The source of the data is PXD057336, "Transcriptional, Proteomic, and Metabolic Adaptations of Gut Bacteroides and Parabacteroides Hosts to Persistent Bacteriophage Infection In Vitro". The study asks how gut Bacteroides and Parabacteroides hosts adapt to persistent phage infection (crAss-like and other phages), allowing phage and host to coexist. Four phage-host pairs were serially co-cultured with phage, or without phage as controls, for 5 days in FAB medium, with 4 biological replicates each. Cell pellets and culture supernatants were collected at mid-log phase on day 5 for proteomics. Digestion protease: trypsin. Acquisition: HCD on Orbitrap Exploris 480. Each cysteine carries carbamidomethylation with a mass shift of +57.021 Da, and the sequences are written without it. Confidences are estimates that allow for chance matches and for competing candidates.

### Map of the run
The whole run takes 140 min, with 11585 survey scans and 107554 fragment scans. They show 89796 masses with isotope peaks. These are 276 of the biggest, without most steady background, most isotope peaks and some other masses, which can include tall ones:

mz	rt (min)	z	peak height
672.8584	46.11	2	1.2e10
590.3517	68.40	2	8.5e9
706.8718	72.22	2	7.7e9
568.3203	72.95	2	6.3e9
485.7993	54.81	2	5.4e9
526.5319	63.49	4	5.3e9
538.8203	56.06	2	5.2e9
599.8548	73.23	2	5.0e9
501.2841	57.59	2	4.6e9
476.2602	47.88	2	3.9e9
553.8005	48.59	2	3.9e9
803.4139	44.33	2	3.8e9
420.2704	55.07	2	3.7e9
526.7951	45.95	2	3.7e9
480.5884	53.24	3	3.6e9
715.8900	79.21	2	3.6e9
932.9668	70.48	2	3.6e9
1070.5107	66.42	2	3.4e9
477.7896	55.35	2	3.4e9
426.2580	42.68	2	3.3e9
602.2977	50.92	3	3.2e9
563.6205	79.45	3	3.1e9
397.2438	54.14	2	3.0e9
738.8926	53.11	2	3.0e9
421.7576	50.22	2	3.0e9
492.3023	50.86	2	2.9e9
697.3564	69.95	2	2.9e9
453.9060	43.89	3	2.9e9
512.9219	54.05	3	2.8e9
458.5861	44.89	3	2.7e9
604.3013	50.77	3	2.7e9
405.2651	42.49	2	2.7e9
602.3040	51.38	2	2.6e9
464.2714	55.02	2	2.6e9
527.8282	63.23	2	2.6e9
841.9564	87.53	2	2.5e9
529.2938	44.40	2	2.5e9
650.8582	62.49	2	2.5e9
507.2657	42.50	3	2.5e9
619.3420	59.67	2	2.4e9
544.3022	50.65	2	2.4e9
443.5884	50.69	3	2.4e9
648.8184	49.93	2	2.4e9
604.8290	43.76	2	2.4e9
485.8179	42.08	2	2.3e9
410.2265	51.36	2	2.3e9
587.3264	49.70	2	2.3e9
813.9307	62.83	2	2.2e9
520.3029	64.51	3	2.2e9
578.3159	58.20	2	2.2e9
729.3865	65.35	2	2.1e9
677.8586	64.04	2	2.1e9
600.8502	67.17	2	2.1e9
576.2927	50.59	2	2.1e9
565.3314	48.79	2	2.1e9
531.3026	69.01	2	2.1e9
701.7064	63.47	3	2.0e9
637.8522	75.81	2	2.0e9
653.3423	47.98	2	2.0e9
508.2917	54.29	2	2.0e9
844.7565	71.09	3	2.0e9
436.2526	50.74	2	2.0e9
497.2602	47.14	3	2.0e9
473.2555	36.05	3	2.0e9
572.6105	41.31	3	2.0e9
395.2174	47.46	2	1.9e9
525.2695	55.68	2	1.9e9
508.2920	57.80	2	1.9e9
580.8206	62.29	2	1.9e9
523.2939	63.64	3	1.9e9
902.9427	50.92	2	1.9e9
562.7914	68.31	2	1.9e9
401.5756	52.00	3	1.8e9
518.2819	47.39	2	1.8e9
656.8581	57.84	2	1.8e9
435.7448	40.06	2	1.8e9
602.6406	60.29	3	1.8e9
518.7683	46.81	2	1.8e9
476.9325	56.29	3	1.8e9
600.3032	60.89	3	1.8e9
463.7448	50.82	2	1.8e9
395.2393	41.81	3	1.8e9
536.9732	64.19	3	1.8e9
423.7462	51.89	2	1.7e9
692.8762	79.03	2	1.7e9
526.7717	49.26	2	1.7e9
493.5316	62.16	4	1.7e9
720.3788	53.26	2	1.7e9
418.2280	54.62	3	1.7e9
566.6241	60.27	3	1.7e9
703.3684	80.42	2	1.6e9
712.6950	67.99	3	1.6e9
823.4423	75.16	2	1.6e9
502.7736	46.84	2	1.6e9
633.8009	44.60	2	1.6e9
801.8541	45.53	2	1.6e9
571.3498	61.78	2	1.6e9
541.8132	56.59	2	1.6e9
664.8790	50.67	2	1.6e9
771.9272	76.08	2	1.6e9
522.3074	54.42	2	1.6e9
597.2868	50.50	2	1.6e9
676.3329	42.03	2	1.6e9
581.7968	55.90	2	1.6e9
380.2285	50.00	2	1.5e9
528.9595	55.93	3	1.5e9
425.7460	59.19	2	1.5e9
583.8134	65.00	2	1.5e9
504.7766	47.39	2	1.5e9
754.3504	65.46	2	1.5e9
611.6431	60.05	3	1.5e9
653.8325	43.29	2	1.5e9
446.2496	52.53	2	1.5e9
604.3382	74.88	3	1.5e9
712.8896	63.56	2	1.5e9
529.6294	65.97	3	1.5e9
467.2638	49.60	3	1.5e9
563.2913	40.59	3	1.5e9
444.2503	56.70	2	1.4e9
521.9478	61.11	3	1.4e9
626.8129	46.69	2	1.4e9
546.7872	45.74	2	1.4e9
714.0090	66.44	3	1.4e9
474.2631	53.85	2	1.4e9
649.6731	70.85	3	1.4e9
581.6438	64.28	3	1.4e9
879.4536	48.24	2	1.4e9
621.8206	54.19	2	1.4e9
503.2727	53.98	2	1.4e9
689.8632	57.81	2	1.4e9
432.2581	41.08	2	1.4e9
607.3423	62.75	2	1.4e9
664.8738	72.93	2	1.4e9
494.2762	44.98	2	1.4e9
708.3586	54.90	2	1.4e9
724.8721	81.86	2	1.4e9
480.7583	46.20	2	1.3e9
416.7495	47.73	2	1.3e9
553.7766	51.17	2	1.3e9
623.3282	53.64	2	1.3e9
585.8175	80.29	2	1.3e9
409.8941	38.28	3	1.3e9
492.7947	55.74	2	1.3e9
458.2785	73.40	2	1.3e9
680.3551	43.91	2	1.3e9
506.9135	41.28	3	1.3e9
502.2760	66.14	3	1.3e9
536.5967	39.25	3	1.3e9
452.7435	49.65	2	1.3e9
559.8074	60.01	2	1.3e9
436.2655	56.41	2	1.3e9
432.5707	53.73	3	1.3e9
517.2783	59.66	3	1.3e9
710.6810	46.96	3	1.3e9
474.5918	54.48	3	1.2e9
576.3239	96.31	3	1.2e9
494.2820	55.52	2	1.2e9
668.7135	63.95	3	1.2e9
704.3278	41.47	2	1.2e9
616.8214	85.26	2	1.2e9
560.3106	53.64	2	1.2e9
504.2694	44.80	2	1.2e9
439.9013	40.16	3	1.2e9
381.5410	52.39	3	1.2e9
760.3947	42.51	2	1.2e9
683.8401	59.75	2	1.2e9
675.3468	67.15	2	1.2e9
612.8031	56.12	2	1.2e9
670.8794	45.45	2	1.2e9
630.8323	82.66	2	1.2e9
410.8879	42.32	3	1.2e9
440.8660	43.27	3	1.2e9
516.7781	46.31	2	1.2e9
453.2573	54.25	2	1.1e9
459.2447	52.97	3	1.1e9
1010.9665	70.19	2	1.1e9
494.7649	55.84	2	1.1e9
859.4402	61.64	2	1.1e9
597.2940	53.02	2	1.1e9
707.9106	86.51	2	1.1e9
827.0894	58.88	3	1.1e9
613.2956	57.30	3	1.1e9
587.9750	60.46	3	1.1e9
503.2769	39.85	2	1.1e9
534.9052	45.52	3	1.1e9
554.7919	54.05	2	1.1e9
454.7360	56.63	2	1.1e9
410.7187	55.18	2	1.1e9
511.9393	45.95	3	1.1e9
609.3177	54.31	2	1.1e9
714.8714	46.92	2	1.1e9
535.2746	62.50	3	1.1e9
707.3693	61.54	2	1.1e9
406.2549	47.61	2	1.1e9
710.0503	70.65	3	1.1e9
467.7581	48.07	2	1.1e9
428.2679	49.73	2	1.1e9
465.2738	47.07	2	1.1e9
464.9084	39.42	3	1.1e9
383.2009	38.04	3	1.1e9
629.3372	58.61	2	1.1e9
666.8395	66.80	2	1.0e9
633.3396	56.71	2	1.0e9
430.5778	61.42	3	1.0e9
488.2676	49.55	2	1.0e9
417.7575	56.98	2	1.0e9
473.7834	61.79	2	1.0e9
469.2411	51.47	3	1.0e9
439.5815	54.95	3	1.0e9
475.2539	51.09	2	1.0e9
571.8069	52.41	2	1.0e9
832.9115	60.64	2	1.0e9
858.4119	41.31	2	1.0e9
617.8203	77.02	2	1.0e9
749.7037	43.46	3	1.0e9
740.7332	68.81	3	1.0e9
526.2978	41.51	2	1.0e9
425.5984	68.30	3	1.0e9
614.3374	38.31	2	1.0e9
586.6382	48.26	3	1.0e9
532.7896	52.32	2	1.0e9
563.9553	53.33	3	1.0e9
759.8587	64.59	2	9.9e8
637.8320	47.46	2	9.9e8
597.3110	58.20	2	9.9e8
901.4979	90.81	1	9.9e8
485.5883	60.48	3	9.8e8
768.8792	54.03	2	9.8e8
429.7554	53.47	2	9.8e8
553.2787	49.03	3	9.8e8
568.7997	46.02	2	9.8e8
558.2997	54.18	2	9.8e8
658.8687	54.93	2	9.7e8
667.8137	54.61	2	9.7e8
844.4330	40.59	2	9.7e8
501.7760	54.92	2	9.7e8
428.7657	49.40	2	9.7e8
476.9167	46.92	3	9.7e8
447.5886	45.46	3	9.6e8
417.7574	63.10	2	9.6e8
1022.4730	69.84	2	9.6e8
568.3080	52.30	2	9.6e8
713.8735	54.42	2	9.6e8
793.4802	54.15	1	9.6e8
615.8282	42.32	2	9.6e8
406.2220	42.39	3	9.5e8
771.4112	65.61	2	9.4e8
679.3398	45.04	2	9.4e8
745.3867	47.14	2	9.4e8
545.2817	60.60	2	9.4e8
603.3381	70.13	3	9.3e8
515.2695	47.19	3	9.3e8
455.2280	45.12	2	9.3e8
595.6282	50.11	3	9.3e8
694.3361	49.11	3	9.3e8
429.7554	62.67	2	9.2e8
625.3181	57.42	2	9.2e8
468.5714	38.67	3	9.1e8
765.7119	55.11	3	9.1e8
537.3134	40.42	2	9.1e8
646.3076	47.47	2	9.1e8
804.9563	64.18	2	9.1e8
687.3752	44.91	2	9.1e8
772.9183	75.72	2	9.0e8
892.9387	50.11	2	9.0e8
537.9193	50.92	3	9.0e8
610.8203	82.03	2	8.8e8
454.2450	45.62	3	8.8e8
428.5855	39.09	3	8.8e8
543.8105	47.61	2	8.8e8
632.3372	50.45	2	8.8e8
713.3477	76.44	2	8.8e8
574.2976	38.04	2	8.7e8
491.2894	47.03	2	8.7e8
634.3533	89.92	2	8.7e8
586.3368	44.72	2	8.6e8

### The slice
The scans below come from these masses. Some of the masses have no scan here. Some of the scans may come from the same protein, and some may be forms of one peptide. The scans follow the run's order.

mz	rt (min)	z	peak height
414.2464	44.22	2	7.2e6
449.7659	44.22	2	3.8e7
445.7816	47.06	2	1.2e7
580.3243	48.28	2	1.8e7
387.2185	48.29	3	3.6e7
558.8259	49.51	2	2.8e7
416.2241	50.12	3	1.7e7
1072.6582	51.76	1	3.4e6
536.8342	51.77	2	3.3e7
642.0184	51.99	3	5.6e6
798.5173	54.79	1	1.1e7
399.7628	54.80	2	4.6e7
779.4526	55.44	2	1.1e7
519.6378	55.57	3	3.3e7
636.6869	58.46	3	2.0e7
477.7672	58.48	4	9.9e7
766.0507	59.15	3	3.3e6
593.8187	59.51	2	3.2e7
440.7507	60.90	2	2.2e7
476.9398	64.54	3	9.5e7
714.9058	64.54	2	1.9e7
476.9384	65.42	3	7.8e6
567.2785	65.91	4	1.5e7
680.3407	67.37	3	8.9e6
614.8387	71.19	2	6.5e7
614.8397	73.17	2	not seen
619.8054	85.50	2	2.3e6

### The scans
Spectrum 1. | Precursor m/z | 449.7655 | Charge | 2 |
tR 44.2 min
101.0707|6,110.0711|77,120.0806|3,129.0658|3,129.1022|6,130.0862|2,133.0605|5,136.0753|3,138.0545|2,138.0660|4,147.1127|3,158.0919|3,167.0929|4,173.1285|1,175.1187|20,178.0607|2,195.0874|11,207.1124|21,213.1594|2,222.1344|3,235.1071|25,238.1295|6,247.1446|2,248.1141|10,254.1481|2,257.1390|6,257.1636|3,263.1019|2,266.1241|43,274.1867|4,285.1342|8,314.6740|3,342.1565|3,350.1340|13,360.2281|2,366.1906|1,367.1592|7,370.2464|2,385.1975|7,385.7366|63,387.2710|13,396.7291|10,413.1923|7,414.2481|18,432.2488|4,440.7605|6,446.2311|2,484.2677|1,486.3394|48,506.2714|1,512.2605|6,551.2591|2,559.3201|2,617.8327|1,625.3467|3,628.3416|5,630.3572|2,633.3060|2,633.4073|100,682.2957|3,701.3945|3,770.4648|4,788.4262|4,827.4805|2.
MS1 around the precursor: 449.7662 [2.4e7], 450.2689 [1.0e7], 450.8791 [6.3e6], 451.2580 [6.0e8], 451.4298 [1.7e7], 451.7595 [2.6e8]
Suggested sequence: AGHFVIVR
Est. probability: 0.99
Also possible: none
Source protein: Bifunctional dihydroorotate dehydrogenase B NAD binding subunit/NADPH-dependent glutamate synthase (DWZ95_12050, A0A415N8D1, Bacteroides intestinalis)
Fragment assignments: y1 at 175.1187, y2 at 274.1867, y3 at 387.2710, y4 at 486.3394, y5 at 633.4073, y6 at 770.4648, y6++ at 385.7366, y7 at 827.4805, y7++ at 414.2481, b2 at 129.0658, b3 at 266.1241, b4 at 413.1923, b5 at 512.2605, b6 at 625.3467, y1-NH3 at 158.0919, y2-NH3 at 257.1636, y3-NH3 at 370.2464, b3-H2O at 248.1141, a2 at 101.0707, a3 at 238.1295, a4 at 385.1975, a5 at 484.2677, precursor-H2O++ at 440.7605, internal-GH-CO at 167.0929, internal-GH at 195.0874, internal-VI at 213.1594, internal-FV at 247.1446, internal-HF-CO at 257.1390, internal-HF at 285.1342, internal-GHF at 342.1565, internal-FVI at 360.2281, imm H at 110.0711, imm F at 120.0806

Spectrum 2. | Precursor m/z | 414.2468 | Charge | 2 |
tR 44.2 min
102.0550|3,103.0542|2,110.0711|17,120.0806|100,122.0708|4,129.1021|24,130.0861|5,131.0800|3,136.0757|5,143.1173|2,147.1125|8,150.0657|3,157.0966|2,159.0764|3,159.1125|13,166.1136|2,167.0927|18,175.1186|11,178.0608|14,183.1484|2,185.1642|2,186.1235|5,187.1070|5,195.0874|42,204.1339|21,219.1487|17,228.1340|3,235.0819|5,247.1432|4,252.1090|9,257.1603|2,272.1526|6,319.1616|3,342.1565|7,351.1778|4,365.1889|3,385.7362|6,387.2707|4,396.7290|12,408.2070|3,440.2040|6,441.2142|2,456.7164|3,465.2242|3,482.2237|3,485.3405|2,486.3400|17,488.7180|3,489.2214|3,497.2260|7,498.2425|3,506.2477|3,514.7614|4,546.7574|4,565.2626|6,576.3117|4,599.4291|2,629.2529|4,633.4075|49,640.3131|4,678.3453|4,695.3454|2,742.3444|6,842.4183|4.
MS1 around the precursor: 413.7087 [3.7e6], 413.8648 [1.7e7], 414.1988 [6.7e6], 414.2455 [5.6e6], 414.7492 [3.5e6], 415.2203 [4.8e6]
Compared with scan 1, the neutral mass is about 71.04 Da lighter. The two peak together, so the shorter may have broken off the longer in the ion source. Shared peaks include that scan's y1, y3, y4, y5 and y6++. Shifted by that mass: scan 1's b3 to 195.0874 (b2 here), b4 to 342.1565 (b3 here).
Suggested sequence: GHFVIVR
Est. probability: 0.98
Also possible: none
Source protein: Bifunctional dihydroorotate dehydrogenase B NAD binding subunit/NADPH-dependent glutamate synthase (DWZ95_12050, A0A415N8D1, Bacteroides intestinalis)
Fragment assignments: y1 at 175.1186, y3 at 387.2707, y4 at 486.3400, y5 at 633.4075, y6++ at 385.7362, b2 at 195.0874, b3 at 342.1565, y2-NH3 at 257.1603, a2 at 167.0927, internal-FV-CO at 219.1487, internal-FV at 247.1432, imm H at 110.0711, imm F at 120.0806

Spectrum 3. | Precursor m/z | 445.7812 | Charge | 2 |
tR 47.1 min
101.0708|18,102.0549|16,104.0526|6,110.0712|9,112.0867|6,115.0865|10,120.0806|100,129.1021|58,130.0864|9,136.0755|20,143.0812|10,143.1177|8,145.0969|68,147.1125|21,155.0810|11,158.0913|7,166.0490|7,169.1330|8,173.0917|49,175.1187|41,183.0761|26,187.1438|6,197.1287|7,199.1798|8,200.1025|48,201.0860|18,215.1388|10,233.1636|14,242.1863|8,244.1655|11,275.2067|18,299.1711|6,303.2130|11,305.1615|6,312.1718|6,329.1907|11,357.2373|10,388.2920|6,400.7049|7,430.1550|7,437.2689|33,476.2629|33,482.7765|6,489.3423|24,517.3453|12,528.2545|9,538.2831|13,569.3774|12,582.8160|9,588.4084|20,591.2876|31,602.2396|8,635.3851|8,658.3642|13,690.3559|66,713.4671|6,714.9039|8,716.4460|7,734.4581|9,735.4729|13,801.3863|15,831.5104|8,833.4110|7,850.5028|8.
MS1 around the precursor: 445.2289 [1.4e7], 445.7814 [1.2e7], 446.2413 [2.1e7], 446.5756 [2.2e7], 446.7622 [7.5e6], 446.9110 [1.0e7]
Suggested sequence: RVVTIFR
Est. probability: 0.95
Also possible: none
Source protein: ATPase (DWX27_07530, A0A3E4KW68, Bacteroides intestinalis)
Fragment assignments: y1 at 175.1187, y5 at 635.3851, y6 at 734.4581, b5 at 569.3774, b6 at 716.4460, y1-NH3 at 158.0913, y2-NH3 at 305.1615, precursor-NH3++ at 437.2689, imm R-NH3 at 112.0867, imm F at 120.0806
Likely interfering peptide: TAAENDFVTLKK/3 at m/z 446.24, with y1 at 147.1125, b2 at 173.0917, y2 at 275.2067, y3 at 388.2920, y4 at 489.3423, y5 at 588.4084, b6 at 602.2396, y6 at 735.4729, y7 at 850.5028

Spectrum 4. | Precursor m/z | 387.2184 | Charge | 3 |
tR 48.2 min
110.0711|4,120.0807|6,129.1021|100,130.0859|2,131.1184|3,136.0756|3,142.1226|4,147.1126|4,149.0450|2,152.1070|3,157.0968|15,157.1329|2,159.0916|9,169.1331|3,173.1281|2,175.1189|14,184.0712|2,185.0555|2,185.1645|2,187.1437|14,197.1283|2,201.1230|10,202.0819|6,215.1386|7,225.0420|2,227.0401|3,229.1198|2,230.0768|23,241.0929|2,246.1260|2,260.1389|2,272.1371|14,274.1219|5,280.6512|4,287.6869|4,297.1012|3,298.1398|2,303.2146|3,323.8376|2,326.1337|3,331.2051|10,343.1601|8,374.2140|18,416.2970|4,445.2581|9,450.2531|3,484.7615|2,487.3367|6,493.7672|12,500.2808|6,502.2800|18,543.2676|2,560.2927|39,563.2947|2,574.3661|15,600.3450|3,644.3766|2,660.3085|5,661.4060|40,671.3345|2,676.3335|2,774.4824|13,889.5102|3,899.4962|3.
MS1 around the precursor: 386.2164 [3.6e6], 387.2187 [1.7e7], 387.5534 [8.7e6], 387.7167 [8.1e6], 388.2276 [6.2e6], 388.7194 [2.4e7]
Suggested sequence: GVNDLSSALKR
Est. probability: 0.99
Also possible: none
Source protein: ATPase (DWX27_07530, A0A3E4KW68, Bacteroides intestinalis)
Fragment assignments: y1 at 175.1189, y2 at 303.2146, y3 at 416.2970, y4 at 487.3367, y5 at 574.3661, y5++ at 287.6869, y6++ at 331.2051, y7 at 774.4824, y8 at 889.5102, y8++ at 445.2581, y9++ at 502.2800, b2 at 157.0968, y6-NH3 at 644.3766, y9-NH3++ at 493.7672, a2 at 129.1021, internal-LS-CO at 173.1281, internal-LS at 201.1230, internal-ND-CO at 202.0819, internal-DL at 229.1198, internal-ND at 230.0768, internal-NDL at 343.1601

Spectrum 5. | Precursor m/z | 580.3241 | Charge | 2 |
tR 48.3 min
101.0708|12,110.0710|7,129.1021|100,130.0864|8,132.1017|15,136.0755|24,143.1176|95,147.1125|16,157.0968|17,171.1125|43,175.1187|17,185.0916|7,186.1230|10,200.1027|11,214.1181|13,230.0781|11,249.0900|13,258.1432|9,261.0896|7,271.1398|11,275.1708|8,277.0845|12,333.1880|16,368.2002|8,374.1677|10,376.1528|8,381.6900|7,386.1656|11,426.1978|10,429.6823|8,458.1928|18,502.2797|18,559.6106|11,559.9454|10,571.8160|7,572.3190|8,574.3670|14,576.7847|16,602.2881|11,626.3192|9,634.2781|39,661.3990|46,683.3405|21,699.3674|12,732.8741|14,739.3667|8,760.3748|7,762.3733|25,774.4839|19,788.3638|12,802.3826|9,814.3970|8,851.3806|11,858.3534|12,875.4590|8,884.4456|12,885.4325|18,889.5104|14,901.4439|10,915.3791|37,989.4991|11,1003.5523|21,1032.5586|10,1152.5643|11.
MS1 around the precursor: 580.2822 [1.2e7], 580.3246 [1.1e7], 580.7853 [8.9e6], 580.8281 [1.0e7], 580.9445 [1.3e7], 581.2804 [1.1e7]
The same neutral mass as scan 4, in a different charge state and at about the same time. Recurring here: scan 4's b2, y1, y5, y7, y8 and y9++.
Suggested sequence: GVNDLSSALKR
Est. probability: 0.99
Also possible: none
Source protein: ATPase (DWX27_07530, A0A3E4KW68, Bacteroides intestinalis)
Fragment assignments: y1 at 175.1187, y5 at 574.3670, y6 at 661.3990, y7 at 774.4839, y8 at 889.5104, y9 at 1003.5523, y9++ at 502.2797, b2 at 157.0968, b3 at 271.1398, b4 at 386.1656, a2 at 129.1021, precursor-NH3++ at 571.8160, precursor-NH3++ isotope at 572.3190
Likely interfering peptide: M(+15.99)EVNVYNIKGEDTGR/3 at m/z 580.95, with b2 at 277.0845, y3 at 333.1880, b3 at 376.1528, y6 at 634.2781, y7 at 762.3733, y8 at 875.4590, y9 at 989.4991, y10 at 1152.5643

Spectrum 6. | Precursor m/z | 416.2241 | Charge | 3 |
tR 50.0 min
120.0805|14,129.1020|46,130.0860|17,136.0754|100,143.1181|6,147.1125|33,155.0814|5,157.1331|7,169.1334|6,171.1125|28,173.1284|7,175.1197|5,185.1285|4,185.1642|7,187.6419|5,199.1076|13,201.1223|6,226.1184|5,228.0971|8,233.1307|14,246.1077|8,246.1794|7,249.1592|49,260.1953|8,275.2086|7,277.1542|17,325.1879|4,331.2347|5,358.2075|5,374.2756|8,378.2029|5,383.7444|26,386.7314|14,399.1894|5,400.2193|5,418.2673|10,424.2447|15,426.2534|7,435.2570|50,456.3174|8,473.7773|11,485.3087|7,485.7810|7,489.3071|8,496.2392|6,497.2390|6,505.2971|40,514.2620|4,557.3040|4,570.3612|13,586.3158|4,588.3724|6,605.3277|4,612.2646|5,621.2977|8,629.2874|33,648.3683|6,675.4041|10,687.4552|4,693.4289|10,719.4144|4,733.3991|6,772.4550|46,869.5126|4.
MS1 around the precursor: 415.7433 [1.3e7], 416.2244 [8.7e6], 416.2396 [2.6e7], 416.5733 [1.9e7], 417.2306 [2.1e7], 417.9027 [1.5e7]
Suggested sequence: DKGVNDLSSALK
Est. probability: 0.99
Also possible: none
Source protein: ATPase (DWX27_07530, A0A3E4KW68, Bacteroides intestinalis)
Fragment assignments: y1 at 147.1125, y2 at 260.1953, y3 at 331.2347, y4 at 418.2673, y5 at 505.2971, y7 at 733.3991, b4 at 400.2193, b5 at 514.2620, b6 at 629.2874, y1-H2O at 129.1020, y1-NH3 at 130.0860, y4-NH3++ at 201.1223, y7-H2O++ at 358.2075, b2-H2O at 226.1184, b5-NH3 at 497.2390, b6-NH3 at 612.2646, internal-SSA-H2O at 228.0971, internal-SSA at 246.1077
Likely interfering peptide: YLTPPSVDVKK/3 at m/z 416.24, with y2 at 275.2086, b2 at 277.1542, y3 at 374.2756, b3 at 378.2029, y5 at 588.3724, y6 at 675.4041, y7 at 772.4550, y8 at 869.5126

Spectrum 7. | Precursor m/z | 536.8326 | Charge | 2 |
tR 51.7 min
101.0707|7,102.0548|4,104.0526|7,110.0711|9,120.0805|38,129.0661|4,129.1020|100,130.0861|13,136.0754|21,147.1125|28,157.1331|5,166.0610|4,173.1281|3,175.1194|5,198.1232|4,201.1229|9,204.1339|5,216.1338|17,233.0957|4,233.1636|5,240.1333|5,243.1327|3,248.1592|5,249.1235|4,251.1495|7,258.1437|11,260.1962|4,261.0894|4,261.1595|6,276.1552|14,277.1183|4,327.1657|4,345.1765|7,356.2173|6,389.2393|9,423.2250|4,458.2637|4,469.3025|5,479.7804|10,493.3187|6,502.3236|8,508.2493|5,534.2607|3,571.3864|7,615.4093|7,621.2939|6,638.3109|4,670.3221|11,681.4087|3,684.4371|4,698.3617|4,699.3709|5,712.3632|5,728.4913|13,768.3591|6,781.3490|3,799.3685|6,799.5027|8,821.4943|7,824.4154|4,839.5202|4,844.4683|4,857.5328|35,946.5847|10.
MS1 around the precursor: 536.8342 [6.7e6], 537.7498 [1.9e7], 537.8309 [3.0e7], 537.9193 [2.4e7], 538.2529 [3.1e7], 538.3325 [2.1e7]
Suggested sequence: SKELIILEK
Est. probability: 0.99
Also possible: none
Source protein: Bifunctional dihydroorotate dehydrogenase B NAD binding subunit/NADPH-dependent glutamate synthase (DWZ95_12050, A0A415N8D1, Bacteroides intestinalis)
Fragment assignments: y1 at 147.1125, y2 at 276.1552, y3 at 389.2393, y4 at 502.3236, y5 at 615.4093, y6 at 728.4913, y7 at 857.5328, y8++ at 493.3187, b2 at 216.1338, b3 at 345.1765, b4 at 458.2637, y1-H2O at 129.1020, y1-NH3 at 130.0861, y2-H2O at 258.1437, y7-H2O at 839.5202, b2-H2O at 198.1232, b3-H2O at 327.1657, internal-ELI at 356.2173, internal-ELII at 469.3025, imm E at 102.0548

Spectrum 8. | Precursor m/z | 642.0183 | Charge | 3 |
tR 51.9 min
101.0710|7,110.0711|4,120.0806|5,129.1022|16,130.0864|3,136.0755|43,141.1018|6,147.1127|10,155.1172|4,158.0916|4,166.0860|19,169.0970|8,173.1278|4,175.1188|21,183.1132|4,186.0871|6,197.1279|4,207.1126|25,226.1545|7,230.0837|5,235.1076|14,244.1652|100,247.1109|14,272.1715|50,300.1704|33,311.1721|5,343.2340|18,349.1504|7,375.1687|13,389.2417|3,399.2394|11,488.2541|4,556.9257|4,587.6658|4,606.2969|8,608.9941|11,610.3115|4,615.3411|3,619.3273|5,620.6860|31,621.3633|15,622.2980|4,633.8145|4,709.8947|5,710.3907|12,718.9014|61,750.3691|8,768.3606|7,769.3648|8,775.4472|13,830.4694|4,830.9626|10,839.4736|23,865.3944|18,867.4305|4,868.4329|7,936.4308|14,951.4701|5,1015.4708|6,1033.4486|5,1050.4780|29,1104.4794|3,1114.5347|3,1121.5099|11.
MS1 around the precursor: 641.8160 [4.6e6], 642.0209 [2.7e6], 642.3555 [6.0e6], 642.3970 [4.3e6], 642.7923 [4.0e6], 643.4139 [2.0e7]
Suggested sequence: VM(+15.99)QLPAERPALEEIRR
Est. probability: 0.90
Also possible: none
Source protein: ATPase (DWX27_07530, A0A3E4KW68, Bacteroides intestinalis)
Fragment assignments: y1 at 175.1188, y12++ at 718.9014, y13++ at 775.4472, y14++ at 839.4736, y15+++ at 608.9941, b2 at 247.1109, b3 at 375.1687, b4 at 488.2541, y1-NH3 at 158.0916, y6-H2O++ at 399.2394, y12-H2O++ at 709.8947, y12-NH3++ at 710.3907, y14-H2O++ at 830.4694, y14-NH3++ at 830.9626, b2-CH4SO at 183.1132, b3-CH4SO at 311.1721, b7-NH3 at 768.3606, precursor-CH4SO+++ at 620.6860, imm Q at 101.0710
Likely interfering peptide: YANADMTELEK/2 at m/z 642.79, with y1 at 147.1127, b2 at 235.1076, b3 at 349.1504, y3 at 389.2417, y5 at 619.3273, y6 at 750.3691, y7 at 865.3944, y8 at 936.4308, y9 at 1050.4780, y10 at 1121.5099

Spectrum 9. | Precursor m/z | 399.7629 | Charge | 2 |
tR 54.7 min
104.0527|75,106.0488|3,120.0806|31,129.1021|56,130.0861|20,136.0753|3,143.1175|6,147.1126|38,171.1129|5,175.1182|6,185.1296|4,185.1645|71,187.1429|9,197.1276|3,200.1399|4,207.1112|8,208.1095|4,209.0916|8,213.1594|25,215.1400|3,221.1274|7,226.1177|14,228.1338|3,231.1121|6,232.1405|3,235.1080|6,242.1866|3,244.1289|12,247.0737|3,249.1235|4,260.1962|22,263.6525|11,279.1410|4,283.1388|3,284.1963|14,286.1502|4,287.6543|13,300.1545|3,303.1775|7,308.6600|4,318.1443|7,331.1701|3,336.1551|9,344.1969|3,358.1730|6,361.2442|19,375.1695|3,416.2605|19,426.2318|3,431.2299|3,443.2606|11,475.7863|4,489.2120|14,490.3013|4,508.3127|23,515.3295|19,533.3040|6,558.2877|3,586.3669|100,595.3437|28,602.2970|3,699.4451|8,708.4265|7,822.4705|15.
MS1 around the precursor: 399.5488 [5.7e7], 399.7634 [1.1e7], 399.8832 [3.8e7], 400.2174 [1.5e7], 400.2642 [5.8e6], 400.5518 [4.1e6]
Suggested sequence: VIAVLAGR
Est. probability: 0.99
Also possible: none
Source protein: Bifunctional dihydroorotate dehydrogenase B NAD binding subunit/NADPH-dependent glutamate synthase (DWZ95_12050, A0A415N8D1, Bacteroides intestinalis)
Fragment assignments: y1 at 175.1182, y2 at 232.1405, y3 at 303.1775, y4 at 416.2605, y5 at 515.3295, y6 at 586.3669, y7 at 699.4451, b2 at 213.1594, b3 at 284.1963, y3-NH3 at 286.1502, a2 at 185.1645
Likely interfering peptide: MDKNISFTLK/3 at m/z 399.55, with y1 at 147.1126, b2 at 247.0737, y2 at 260.1962, y3 at 361.2442, b3 at 375.1695, b4 at 489.2120, y4 at 508.3127, y5 at 595.3437, b5 at 602.2970, y6 at 708.4265, y7 at 822.4705

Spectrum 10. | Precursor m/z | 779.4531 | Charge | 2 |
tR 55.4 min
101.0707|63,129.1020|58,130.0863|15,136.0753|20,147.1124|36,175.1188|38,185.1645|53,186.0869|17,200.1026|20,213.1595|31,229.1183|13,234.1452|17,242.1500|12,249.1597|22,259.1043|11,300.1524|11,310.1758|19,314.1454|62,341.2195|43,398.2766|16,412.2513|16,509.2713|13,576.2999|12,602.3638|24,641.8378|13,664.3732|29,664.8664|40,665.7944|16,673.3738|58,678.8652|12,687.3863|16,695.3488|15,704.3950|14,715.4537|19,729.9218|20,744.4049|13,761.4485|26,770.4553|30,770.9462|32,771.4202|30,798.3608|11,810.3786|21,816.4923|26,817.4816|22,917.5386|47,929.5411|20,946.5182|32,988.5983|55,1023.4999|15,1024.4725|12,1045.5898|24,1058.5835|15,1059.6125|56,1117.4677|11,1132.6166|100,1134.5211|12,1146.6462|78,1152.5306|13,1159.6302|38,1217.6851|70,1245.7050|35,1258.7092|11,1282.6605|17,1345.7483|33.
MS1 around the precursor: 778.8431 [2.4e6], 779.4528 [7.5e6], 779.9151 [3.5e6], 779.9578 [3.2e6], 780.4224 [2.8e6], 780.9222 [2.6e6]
Suggested sequence: KGLVTEGVEEVIKR picked at isotope +1
Est. probability: 0.90
Also possible: none
Source protein: Bifunctional dihydroorotate dehydrogenase B NAD binding subunit/NADPH-dependent glutamate synthase (DWZ95_12050, A0A415N8D1, Bacteroides intestinalis)
Fragment assignments: y1 at 175.1188, y8 at 929.5411, y9 at 1058.5835, y10 at 1159.6302, y11 at 1258.7092, b4 at 398.2766

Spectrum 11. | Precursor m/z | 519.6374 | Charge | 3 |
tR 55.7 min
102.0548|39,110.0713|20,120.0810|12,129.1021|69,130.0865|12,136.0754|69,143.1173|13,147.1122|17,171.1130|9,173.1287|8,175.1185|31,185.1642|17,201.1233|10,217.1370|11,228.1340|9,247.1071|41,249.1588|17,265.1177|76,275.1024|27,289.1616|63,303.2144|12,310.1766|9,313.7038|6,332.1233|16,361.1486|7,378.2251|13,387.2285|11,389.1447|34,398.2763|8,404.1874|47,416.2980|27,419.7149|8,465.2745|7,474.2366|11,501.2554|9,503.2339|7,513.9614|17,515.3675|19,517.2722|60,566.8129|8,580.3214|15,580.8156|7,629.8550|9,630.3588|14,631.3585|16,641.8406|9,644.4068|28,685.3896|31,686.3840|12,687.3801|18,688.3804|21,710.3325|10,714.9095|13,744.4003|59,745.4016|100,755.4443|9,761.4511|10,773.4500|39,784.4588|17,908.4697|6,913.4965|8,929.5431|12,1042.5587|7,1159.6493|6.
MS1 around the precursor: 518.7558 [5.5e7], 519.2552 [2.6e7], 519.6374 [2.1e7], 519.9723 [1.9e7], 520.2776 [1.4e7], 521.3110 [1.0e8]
Suggested sequence: KGLVTEGVEEVIKR
Est. probability: 0.99
Also possible: none
Source protein: Bifunctional dihydroorotate dehydrogenase B NAD binding subunit/NADPH-dependent glutamate synthase (DWZ95_12050, A0A415N8D1, Bacteroides intestinalis)
Fragment assignments: y1 at 175.1185, y2 at 303.2144, y3 at 416.2980, y4 at 515.3675, y5 at 644.4068, y6 at 773.4500, y6++ at 387.2285, y8 at 929.5431, y8++ at 465.2745, y10++ at 580.3214, y11++ at 629.8550, y13++ at 714.9095, b4 at 398.2763, b7 at 685.3896, b8 at 784.4588, b9 at 913.4965, y5-H2O++ at 313.7038, y6-H2O at 755.4443, y6-H2O++ at 378.2251, precursor-NH3+++ at 513.9614, imm E at 102.0548
Likely interfering peptide: EYGGLLDNR/2 at m/z 518.76, with y2 at 289.1616, y3 at 404.1874, y4 at 517.2722, y5 at 630.3588, y6 at 687.3801, y7 at 744.4003

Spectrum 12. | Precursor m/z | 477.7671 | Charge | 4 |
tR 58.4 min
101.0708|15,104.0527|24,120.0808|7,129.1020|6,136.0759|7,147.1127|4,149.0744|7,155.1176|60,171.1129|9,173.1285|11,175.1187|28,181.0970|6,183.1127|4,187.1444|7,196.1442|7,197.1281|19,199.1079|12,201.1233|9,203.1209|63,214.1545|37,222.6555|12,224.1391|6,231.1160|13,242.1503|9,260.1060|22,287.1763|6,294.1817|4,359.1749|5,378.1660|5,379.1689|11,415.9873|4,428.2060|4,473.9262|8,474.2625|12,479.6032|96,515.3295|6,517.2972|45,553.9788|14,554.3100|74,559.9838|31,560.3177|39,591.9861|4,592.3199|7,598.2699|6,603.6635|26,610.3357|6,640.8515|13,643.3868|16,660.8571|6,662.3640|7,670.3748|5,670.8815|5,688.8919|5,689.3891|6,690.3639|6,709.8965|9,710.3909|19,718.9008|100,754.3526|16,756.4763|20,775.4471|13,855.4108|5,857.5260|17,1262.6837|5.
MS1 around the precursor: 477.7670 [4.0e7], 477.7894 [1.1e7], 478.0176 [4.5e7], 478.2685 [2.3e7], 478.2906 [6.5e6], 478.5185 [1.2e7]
Compared with scan 8, the neutral mass is about 15.99 Da lighter. The peaks in common include scan 8's y1, y12++ and y13++. Moved by the same mass, divided by the ion's charge: that scan's b2 to 231.1160, b3 to 359.1749, y15+++ to 603.6635.
Suggested sequence: VMQLPAERPALEEIRR
Est. probability: 0.99
Also possible: none
Source protein: ATPase (DWX27_07530, A0A3E4KW68, Bacteroides intestinalis)
Fragment assignments: y1 at 175.1187, y3++ at 222.6555, y4++ at 287.1763, y11++ at 670.3748, y12++ at 718.9008, y12+++ at 479.6032, y13++ at 775.4471, y13+++ at 517.2972, y14+++ at 559.9838, y15+++ at 603.6635, b2 at 231.1160, b3 at 359.1749, y12-H2O++ at 709.8965, y12-NH3++ at 710.3909, a2 at 203.1209, internal-QL-CO at 214.1545, internal-QL at 242.1503, internal-MQ at 260.1060, imm Q at 101.0708, imm M at 104.0527, y14+++ isotope at 560.3177, y11++ isotope at 670.8815

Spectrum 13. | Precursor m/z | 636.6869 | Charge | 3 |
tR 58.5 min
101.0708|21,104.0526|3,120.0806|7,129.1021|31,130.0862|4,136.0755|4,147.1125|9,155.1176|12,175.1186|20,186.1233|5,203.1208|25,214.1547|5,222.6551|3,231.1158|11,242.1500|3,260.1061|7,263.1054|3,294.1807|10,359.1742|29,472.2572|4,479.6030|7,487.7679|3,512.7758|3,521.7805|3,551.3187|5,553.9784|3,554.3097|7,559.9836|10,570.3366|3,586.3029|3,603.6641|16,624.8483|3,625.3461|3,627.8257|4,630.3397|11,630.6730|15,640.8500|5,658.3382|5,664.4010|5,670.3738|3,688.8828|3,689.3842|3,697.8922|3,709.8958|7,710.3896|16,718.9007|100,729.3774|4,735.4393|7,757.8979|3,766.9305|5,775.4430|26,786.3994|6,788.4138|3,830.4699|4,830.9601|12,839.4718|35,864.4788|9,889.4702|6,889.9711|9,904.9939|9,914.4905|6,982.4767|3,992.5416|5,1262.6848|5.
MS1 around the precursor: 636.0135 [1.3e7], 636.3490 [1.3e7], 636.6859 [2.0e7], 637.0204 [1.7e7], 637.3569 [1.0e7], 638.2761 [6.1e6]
Same neutral mass as scan 12, at another charge and at about the same time. Shared peaks include scan 12's b3, y1, y3++, y11++, y12++, y13++, y14+++ and y15+++.
Suggested sequence: VMQLPAERPALEEIRR
Est. probability: 0.99
Also possible: none
Source protein: ATPase (DWX27_07530, A0A3E4KW68, Bacteroides intestinalis)
Fragment assignments: y1 at 175.1186, y3++ at 222.6551, y9++ at 570.3366, y11++ at 670.3738, y12++ at 718.9007, y13++ at 775.4430, y14++ at 839.4718, y14+++ at 559.9836, y15++ at 904.9939, y15+++ at 603.6641, b2 at 231.1158, b3 at 359.1742, b4 at 472.2572, y12-H2O++ at 709.8958, y12-NH3++ at 710.3896, y13-NH3++ at 766.9305, y14-H2O++ at 830.4699, y14-NH3++ at 830.9601, a2 at 203.1208, internal-QL-CO at 214.1547, internal-QL at 242.1500, internal-MQ at 260.1061, imm Q at 101.0708, imm M at 104.0526
Likely interfering peptide: KGETLEAGKQEALSAVFK/3 at m/z 636.01, with y1 at 147.1125, b2 at 186.1233, y2 at 294.1807, y5 at 551.3187, b6 at 658.3382, y6 at 664.4010, b7 at 729.3774, y7 at 735.4393, b8 at 786.3994, y8 at 864.4788, b9 at 914.4905, y9 at 992.5416

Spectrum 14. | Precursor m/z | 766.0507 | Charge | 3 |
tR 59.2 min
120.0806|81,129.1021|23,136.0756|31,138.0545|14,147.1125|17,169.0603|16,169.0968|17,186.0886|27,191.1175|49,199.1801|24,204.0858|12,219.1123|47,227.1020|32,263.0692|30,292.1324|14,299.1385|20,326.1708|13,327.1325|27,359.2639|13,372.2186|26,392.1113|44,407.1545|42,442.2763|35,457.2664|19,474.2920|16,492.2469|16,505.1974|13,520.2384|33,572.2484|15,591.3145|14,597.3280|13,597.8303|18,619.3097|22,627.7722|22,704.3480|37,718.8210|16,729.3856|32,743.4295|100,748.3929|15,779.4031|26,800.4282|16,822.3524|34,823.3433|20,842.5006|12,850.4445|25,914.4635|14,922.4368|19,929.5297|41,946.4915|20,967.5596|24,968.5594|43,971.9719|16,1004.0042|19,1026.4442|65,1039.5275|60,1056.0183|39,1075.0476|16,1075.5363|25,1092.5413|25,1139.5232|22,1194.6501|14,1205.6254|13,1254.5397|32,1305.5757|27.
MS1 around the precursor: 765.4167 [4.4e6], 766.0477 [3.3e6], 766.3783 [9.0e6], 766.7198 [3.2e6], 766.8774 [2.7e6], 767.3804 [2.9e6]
Suggested sequence: FAADYERESGQISVPEIKEK
Est. probability: 0.99
Also possible: none
Source protein: a variant or close relative of Bifunctional dihydroorotate dehydrogenase B NAD binding subunit/NADPH-dependent glutamate synthase (DWZ95_12050, A0A415N8D1, Bacteroides intestinalis)
Fragment assignments: y1 at 147.1125, y6 at 743.4295, y6++ at 372.2186, y7 at 842.5006, y8 at 929.5297, y16++ at 946.4915, y17++ at 1004.0042, y18++ at 1039.5275, y19++ at 1075.0476, b2 at 219.1123, b11 at 1254.5397, b11++ at 627.7722, y1-H2O at 129.1021, b13-H2O++ at 718.8210, a2 at 191.1175, internal-VPE at 326.1708, internal-PEIKE at 597.3280, imm F at 120.0806, imm Y at 136.0756
Likely interfering peptide: M(+15.99)DELGFGNCTNTR/2 at m/z 765.82, with b2 at 263.0692, b3 at 392.1113, b4 at 505.1974, y7 at 822.3524, y9 at 1026.4442, y10 at 1139.5232

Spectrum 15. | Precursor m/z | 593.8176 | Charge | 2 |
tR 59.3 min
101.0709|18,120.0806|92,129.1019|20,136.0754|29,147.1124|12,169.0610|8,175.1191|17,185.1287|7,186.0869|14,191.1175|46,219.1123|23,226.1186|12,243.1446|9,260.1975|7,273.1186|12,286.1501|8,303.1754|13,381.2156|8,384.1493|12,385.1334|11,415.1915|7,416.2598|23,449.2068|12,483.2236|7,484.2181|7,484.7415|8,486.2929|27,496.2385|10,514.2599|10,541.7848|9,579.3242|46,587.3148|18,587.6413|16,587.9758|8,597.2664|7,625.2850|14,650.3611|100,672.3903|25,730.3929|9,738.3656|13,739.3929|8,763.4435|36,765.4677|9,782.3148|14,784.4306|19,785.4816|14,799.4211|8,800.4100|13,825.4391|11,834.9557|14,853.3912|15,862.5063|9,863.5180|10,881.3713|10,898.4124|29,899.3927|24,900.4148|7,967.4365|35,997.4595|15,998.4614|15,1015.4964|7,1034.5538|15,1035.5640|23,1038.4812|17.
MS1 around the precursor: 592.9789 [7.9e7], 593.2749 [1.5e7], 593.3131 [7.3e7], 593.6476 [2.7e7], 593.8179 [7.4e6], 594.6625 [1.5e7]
Suggested sequence: ESGQISVPEIK
Est. probability: 0.90
Also possible: none
Source protein: a variant or close relative of Bifunctional dihydroorotate dehydrogenase B NAD binding subunit/NADPH-dependent glutamate synthase (DWZ95_12050, A0A415N8D1, Bacteroides intestinalis)
Fragment assignments: y1 at 147.1124, y2 at 260.1975, y4 at 486.2929, y6 at 672.3903, y7 at 785.4816, y1-H2O at 129.1019, b4-H2O at 384.1493, b4-NH3 at 385.1334, imm Q at 101.0709
Likely interfering peptide: FANDLEDYAK/2 at m/z 593.27, with b2 at 219.1123, y3 at 381.2156, y4 at 496.2385, y5 at 625.2850, y6 at 738.3656, y7 at 853.3912, y8 at 967.4365, y9 at 1038.4812

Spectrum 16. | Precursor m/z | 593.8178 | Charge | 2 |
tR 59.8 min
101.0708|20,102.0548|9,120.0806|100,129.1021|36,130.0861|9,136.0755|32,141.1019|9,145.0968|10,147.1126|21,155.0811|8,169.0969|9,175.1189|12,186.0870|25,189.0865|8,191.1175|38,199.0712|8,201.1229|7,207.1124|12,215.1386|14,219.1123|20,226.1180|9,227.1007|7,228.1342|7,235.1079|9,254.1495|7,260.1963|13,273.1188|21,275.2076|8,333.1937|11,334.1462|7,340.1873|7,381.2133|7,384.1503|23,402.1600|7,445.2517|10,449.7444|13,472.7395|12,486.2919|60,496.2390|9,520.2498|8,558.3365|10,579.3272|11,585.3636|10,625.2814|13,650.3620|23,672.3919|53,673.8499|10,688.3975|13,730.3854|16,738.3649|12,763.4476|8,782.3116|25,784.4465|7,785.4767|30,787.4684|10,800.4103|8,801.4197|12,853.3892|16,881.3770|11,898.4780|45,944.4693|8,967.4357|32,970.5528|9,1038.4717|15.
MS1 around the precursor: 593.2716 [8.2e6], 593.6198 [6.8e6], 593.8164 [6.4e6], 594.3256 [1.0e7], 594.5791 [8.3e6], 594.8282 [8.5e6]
The same precursor as scan 15 and at about the same time. Shared peaks include that scan's y1, y2, y4, y6 and y7.
Suggested sequence: ESGQISVPEIK
Est. probability: 0.99
Also possible: none
Source protein: a variant or close relative of Bifunctional dihydroorotate dehydrogenase B NAD binding subunit/NADPH-dependent glutamate synthase (DWZ95_12050, A0A415N8D1, Bacteroides intestinalis)
Fragment assignments: y1 at 147.1126, y2 at 260.1963, y4 at 486.2919, y5 at 585.3636, y6 at 672.3919, y7 at 785.4767, y9 at 970.5528, b4 at 402.1600, y1-H2O at 129.1021, y1-NH3 at 130.0861, b2-H2O at 199.0712, b4-H2O at 384.1503, a1 at 102.0548, a2 at 189.0865, internal-SGQ at 273.1188, internal-PEI at 340.1873, imm Q at 101.0708
Likely interfering peptide: HLGPDM(+15.99)DVPAGDIGVGGR/3 at m/z 593.62, with y1 at 175.1189, y5 at 445.2517, b5 at 520.2498, y6 at 558.3365, y8 at 730.3854, b7 at 782.3116, y9 at 801.4197, b8 at 881.3770, y10 at 898.4780

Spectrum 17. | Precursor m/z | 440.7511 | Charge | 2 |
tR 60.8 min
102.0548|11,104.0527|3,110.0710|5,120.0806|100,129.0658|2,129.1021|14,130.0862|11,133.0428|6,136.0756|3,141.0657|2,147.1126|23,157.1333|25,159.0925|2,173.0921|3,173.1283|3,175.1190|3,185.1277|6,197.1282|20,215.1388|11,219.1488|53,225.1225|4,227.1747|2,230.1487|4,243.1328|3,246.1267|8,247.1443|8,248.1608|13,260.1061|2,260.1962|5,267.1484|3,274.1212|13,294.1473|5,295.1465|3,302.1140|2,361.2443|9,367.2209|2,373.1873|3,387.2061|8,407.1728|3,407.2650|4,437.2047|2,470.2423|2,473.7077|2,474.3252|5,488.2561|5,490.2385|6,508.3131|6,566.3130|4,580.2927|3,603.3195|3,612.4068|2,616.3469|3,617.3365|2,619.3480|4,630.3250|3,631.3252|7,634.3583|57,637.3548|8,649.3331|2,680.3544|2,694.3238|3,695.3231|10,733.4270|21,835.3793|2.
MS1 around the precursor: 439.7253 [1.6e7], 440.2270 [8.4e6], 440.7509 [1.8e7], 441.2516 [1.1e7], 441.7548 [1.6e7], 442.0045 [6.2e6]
Suggested sequence: FVCLLTK
Est. probability: 0.99
Also possible: none
Source protein: Bifunctional dihydroorotate dehydrogenase B NAD binding subunit/NADPH-dependent glutamate synthase (DWZ95_12050, A0A415N8D1, Bacteroides intestinalis)
Fragment assignments: y1 at 147.1126, y2 at 248.1608, y3 at 361.2443, y4 at 474.3252, y5 at 634.3583, y6 at 733.4270, y6++ at 367.2209, b2 at 247.1443, b3 at 407.1728, y1-H2O at 129.1021, y1-NH3 at 130.0862, y2-H2O at 230.1487, y5-H2O at 616.3469, y5-NH3 at 617.3365, a2 at 219.1488, internal-LT-H2O at 197.1282, internal-LT at 215.1388, internal-LL at 227.1747, internal-CL-CO at 246.1267, internal-VC at 260.1061, internal-CL at 274.1212, internal-VCL at 373.1873, internal-CLL at 387.2061, internal-CLLT at 488.2561, imm F at 120.0806, imm C(cam) at 133.0428

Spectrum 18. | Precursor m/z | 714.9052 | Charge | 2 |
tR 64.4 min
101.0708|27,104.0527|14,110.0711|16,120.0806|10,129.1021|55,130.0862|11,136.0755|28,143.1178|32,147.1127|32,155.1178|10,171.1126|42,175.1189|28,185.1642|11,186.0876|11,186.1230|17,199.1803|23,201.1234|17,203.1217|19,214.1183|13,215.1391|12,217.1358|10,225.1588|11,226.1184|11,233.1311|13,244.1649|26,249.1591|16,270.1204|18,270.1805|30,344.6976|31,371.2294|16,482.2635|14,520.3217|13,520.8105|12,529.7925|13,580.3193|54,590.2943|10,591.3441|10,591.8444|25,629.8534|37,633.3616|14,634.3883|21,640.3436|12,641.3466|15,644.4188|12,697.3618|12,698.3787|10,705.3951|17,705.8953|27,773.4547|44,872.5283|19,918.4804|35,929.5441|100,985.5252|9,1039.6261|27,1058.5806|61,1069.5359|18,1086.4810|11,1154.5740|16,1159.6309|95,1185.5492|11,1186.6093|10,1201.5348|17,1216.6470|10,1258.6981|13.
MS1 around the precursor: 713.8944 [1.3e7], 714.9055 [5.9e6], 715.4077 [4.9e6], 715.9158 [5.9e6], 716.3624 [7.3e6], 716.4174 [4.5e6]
Relative to scan 11, the neutral mass is about 128.09 Da lighter. Shared peaks include scan 11's y1, y6, y8, y10++ and y11++. Moved by the same mass: that scan's b4 to 270.1805 (b3 here).
Suggested sequence: GLVTEGVEEVIKR
Est. probability: 0.99
Also possible: none
Source protein: Bifunctional dihydroorotate dehydrogenase B NAD binding subunit/NADPH-dependent glutamate synthase (DWZ95_12050, A0A415N8D1, Bacteroides intestinalis)
Fragment assignments: y1 at 175.1189, y6 at 773.4547, y7 at 872.5283, y8 at 929.5441, y9 at 1058.5806, y9++ at 529.7925, y10 at 1159.6309, y10++ at 580.3193, y11 at 1258.6981, y11++ at 629.8534, b2 at 171.1126, b3 at 270.1805, b4 at 371.2294, b5-H2O at 482.2635, a2 at 143.1178, precursor-H2O++ at 705.8953, internal-VT at 201.1234

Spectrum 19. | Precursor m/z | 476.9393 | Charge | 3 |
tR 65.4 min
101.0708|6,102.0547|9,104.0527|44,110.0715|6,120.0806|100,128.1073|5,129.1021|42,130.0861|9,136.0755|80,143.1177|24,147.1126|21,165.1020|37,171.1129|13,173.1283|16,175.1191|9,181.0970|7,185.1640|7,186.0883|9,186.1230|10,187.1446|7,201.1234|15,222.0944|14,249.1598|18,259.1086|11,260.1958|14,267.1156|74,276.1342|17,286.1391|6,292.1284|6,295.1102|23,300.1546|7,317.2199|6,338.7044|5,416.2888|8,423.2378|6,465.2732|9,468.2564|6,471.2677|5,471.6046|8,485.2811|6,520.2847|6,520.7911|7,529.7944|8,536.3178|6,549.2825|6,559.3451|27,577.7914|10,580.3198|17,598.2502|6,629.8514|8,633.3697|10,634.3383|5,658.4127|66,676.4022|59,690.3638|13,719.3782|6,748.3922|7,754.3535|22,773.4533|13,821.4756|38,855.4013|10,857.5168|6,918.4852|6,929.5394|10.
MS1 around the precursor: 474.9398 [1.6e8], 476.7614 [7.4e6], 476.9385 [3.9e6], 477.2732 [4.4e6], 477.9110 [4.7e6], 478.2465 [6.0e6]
The same neutral mass as scan 18, at another charge. Shared peaks include that scan's b2, y1, y6, y8, y9++, y10++ and y11++.
Suggested sequence: GLVTEGVEEVIKR
Est. probability: 0.90
Also possible: none
Source protein: Bifunctional dihydroorotate dehydrogenase B NAD binding subunit/NADPH-dependent glutamate synthase (DWZ95_12050, A0A415N8D1, Bacteroides intestinalis)
Fragment assignments: y1 at 175.1191, y6 at 773.4533, y8 at 929.5394, y8++ at 465.2732, y9++ at 529.7944, y10++ at 580.3198, y11++ at 629.8514, b2 at 171.1129, y9-H2O++ at 520.7911, a2 at 143.1177, precursor-NH3+++ at 471.2677, imm E at 102.0547, precursor-NH3+++ isotope at 471.6046

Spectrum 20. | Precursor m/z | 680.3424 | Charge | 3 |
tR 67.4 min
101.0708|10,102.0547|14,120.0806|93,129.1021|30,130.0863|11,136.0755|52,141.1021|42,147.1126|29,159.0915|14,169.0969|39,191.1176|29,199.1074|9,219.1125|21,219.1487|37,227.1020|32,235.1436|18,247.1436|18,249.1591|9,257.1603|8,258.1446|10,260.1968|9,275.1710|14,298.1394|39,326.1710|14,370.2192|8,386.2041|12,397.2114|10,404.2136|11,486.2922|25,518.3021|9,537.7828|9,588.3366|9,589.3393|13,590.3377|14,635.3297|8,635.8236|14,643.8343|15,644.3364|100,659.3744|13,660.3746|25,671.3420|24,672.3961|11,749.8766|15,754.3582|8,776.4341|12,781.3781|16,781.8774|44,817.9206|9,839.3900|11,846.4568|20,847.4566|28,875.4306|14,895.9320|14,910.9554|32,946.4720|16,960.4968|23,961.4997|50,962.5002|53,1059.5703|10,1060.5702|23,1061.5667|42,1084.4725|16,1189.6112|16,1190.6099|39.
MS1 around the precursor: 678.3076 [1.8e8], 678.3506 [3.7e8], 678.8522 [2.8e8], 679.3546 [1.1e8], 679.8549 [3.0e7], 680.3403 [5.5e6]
Relative to scan 14, this peptide measures about 257.12 Da lighter. Recurring here: that scan's b2 and y1. Moved by the same mass, divided by the ion's charge: that scan's y6 to 486.2922 (y4 here), y8 to 672.3961 (y6 here), y16++ to 817.9206 (y14++ here), y17++ to 875.4306 (y15++ here), y18++ to 910.9554 (y16++ here).
Suggested sequence: FAADYERESGQISVPEIK
Est. probability: 0.90
Also possible: none
Source protein: a variant or close relative of Bifunctional dihydroorotate dehydrogenase B NAD binding subunit/NADPH-dependent glutamate synthase (DWZ95_12050, A0A415N8D1, Bacteroides intestinalis)
Fragment assignments: y1 at 147.1126, y2 at 260.1968, y4 at 486.2922, y6 at 672.3961, y14++ at 817.9206, y15++ at 875.4306, y16++ at 910.9554, y17++ at 946.4720, b2 at 219.1125, y1-H2O at 129.1021, y1-NH3 at 130.0863, a2 at 191.1176, internal-VPE at 326.1710, internal-SGQI at 386.2041, imm Q at 101.0708, imm E at 102.0547, imm F at 120.0806, imm Y at 136.0755

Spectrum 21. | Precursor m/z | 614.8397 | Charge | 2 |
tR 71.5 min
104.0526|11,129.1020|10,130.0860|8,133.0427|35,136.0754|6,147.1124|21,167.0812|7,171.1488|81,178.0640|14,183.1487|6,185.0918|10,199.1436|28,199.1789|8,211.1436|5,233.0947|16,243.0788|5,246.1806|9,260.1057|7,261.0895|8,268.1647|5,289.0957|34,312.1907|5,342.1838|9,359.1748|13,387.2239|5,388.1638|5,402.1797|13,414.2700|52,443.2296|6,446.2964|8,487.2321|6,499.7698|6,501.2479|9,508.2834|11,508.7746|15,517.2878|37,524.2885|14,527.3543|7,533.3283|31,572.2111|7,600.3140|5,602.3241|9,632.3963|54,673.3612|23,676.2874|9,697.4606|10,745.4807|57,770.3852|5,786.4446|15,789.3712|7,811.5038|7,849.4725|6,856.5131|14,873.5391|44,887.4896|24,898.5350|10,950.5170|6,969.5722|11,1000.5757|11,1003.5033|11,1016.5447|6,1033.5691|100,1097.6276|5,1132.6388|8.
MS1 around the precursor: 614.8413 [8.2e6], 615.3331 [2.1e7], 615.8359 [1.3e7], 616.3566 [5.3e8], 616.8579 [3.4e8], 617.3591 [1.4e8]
Suggested sequence: MPLTIAAADAVR
Est. probability: 0.90
Also possible: none
Source protein: Bifunctional dihydroorotate dehydrogenase B NAD binding subunit/NADPH-dependent glutamate synthase (DWZ95_12050, A0A415N8D1, Bacteroides intestinalis)
Fragment assignments: y6 at 602.3241, y7 at 673.3612, y8 at 786.4446, y9 at 887.4896, y10 at 1000.5757, y11 at 1097.6276, b3 at 342.1838, b4 at 443.2296, imm M at 104.0526
Likely interfering peptide: EMASNGLIPGIK/2 at m/z 615.33, with y1 at 147.1124, b2 at 261.0895, y4 at 414.2700, y5 at 527.3543, y7 at 697.4606, y8 at 811.5038, y9 at 898.5350, y10 at 969.5722

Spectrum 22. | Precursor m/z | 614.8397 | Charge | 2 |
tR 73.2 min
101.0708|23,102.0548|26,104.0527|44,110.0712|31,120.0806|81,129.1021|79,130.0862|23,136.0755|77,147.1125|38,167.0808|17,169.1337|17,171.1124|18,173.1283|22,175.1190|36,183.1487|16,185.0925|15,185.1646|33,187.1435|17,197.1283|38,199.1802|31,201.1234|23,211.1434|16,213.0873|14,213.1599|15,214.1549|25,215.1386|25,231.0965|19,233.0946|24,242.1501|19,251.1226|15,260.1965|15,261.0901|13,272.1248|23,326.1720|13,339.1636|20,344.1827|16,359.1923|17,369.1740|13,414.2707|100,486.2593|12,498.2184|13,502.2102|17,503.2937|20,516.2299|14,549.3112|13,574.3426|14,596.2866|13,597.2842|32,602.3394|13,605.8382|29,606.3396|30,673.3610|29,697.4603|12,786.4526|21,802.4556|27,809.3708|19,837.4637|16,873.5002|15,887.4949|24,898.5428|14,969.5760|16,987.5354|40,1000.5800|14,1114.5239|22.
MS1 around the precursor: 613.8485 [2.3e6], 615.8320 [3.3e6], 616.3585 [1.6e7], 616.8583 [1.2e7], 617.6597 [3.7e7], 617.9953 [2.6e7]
The same precursor as scan 21, but 2 min later. Shared peaks include that scan's y7, y8, y9 and y10.
Suggested sequence: MPLTIAAADAVR
Est. probability: 0.90
Also possible: none
Source protein: Bifunctional dihydroorotate dehydrogenase B NAD binding subunit/NADPH-dependent glutamate synthase (DWZ95_12050, A0A415N8D1, Bacteroides intestinalis)
Fragment assignments: y1 at 175.1190, y7 at 673.3610, y8 at 786.4526, y9 at 887.4949, y10 at 1000.5800, precursor-H2O++ at 605.8382, imm M at 104.0527, precursor-H2O++ isotope at 606.3396

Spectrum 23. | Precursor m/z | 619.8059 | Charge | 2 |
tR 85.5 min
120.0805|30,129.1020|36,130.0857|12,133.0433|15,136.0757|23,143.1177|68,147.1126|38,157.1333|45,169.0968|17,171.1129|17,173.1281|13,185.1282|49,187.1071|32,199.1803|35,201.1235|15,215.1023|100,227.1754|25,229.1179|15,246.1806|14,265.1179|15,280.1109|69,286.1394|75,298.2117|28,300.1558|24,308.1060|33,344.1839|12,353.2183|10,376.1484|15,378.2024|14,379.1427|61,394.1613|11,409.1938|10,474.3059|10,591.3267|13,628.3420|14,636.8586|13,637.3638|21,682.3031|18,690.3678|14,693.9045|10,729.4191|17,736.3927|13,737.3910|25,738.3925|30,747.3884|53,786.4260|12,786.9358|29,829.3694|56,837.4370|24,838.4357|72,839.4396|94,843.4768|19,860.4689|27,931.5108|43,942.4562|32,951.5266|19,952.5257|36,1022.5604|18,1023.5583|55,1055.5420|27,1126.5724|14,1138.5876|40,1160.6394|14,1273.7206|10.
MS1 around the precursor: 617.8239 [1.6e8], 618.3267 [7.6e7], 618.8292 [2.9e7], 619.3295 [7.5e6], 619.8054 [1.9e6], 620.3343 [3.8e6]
Suggested sequence: CFAIGPAIMMK
Est. probability: 0.99
Also possible: none
Source protein: Bifunctional dihydroorotate dehydrogenase B NAD binding subunit/NADPH-dependent glutamate synthase (DWZ95_12050, A0A415N8D1, Bacteroides intestinalis)
Fragment assignments: y1 at 147.1126, y3 at 409.1938, y6 at 690.3678, y7 at 747.3884, y8 at 860.4689, y9 at 931.5108, b2 at 308.1060, b3 at 379.1427, y1-H2O at 129.1020, y1-NH3 at 130.0857, a1 at 133.0433, a2 at 280.1109, imm F at 120.0805
Likely interfering peptide: IALLFYADGEK/2 at m/z 620.33, with b2 at 185.1282, b3 at 298.2117, y6 at 682.3031, y7 at 829.3694, y8 at 942.4562, y9 at 1055.5420, y10 at 1126.5724

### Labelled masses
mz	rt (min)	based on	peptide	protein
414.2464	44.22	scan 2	GHFVIVR	Bifunctional dihydroorotate dehydrogenase B NAD binding subunit/NADPH-dependent glutamate synthase (A0A415N8D1)
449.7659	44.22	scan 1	AGHFVIVR	Bifunctional dihydroorotate dehydrogenase B NAD binding subunit/NADPH-dependent glutamate synthase (A0A415N8D1)
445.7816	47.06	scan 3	RVVTIFR	ATPase (A0A3E4KW68)
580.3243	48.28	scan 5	GVNDLSSALKR	ATPase (A0A3E4KW68)
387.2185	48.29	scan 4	GVNDLSSALKR	ATPase (A0A3E4KW68)
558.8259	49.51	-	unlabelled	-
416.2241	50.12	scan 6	DKGVNDLSSALK	ATPase (A0A3E4KW68)
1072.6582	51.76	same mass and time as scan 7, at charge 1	SKELIILEK	Bifunctional dihydroorotate dehydrogenase B NAD binding subunit/NADPH-dependent glutamate synthase (A0A415N8D1)
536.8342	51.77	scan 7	SKELIILEK	Bifunctional dihydroorotate dehydrogenase B NAD binding subunit/NADPH-dependent glutamate synthase (A0A415N8D1)
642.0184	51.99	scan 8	VM(+15.99)QLPAERPALEEIRR	ATPase (A0A3E4KW68)
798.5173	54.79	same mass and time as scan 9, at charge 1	VIAVLAGR	Bifunctional dihydroorotate dehydrogenase B NAD binding subunit/NADPH-dependent glutamate synthase (A0A415N8D1)
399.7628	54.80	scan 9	VIAVLAGR	Bifunctional dihydroorotate dehydrogenase B NAD binding subunit/NADPH-dependent glutamate synthase (A0A415N8D1)
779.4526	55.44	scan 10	KGLVTEGVEEVIKR picked at isotope +1	Bifunctional dihydroorotate dehydrogenase B NAD binding subunit/NADPH-dependent glutamate synthase (A0A415N8D1)
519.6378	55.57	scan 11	KGLVTEGVEEVIKR	Bifunctional dihydroorotate dehydrogenase B NAD binding subunit/NADPH-dependent glutamate synthase (A0A415N8D1)
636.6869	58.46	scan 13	VMQLPAERPALEEIRR	ATPase (A0A3E4KW68)
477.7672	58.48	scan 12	VMQLPAERPALEEIRR	ATPase (A0A3E4KW68)
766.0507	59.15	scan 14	FAADYERESGQISVPEIKEK	a variant or close relative of Bifunctional dihydroorotate dehydrogenase B NAD binding subunit/NADPH-dependent glutamate synthase (A0A415N8D1)
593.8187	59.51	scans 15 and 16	ESGQISVPEIK	a variant or close relative of Bifunctional dihydroorotate dehydrogenase B NAD binding subunit/NADPH-dependent glutamate synthase (A0A415N8D1)
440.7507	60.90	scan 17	FVCLLTK	Bifunctional dihydroorotate dehydrogenase B NAD binding subunit/NADPH-dependent glutamate synthase (A0A415N8D1)
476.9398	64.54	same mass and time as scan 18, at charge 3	GLVTEGVEEVIKR	Bifunctional dihydroorotate dehydrogenase B NAD binding subunit/NADPH-dependent glutamate synthase (A0A415N8D1)
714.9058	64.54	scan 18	GLVTEGVEEVIKR	Bifunctional dihydroorotate dehydrogenase B NAD binding subunit/NADPH-dependent glutamate synthase (A0A415N8D1)
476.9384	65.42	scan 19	GLVTEGVEEVIKR	Bifunctional dihydroorotate dehydrogenase B NAD binding subunit/NADPH-dependent glutamate synthase (A0A415N8D1)
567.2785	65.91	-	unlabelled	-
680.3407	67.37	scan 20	FAADYERESGQISVPEIK	a variant or close relative of Bifunctional dihydroorotate dehydrogenase B NAD binding subunit/NADPH-dependent glutamate synthase (A0A415N8D1)
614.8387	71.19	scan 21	MPLTIAAADAVR	Bifunctional dihydroorotate dehydrogenase B NAD binding subunit/NADPH-dependent glutamate synthase (A0A415N8D1)
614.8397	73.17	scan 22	MPLTIAAADAVR	Bifunctional dihydroorotate dehydrogenase B NAD binding subunit/NADPH-dependent glutamate synthase (A0A415N8D1)
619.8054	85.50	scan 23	CFAIGPAIMMK	Bifunctional dihydroorotate dehydrogenase B NAD binding subunit/NADPH-dependent glutamate synthase (A0A415N8D1)

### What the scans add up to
- Scans 1, 2, 7, 9, 10, 11, 14, 15, 16, 17, 18, 19, 20, 21, 22 and 23: 12 peptides of Bifunctional dihydroorotate dehydrogenase B NAD binding subunit/NADPH-dependent glutamate synthase (DWZ95_12050, A0A415N8D1, Bacteroides intestinalis) or of its close relatives.
- Scans 3, 4, 5, 6, 8, 12 and 13: 4 peptides of ATPase (DWX27_07530, A0A3E4KW68, Bacteroides intestinalis). These scans cover residues 202-214 and 244-265 of its 359 residues.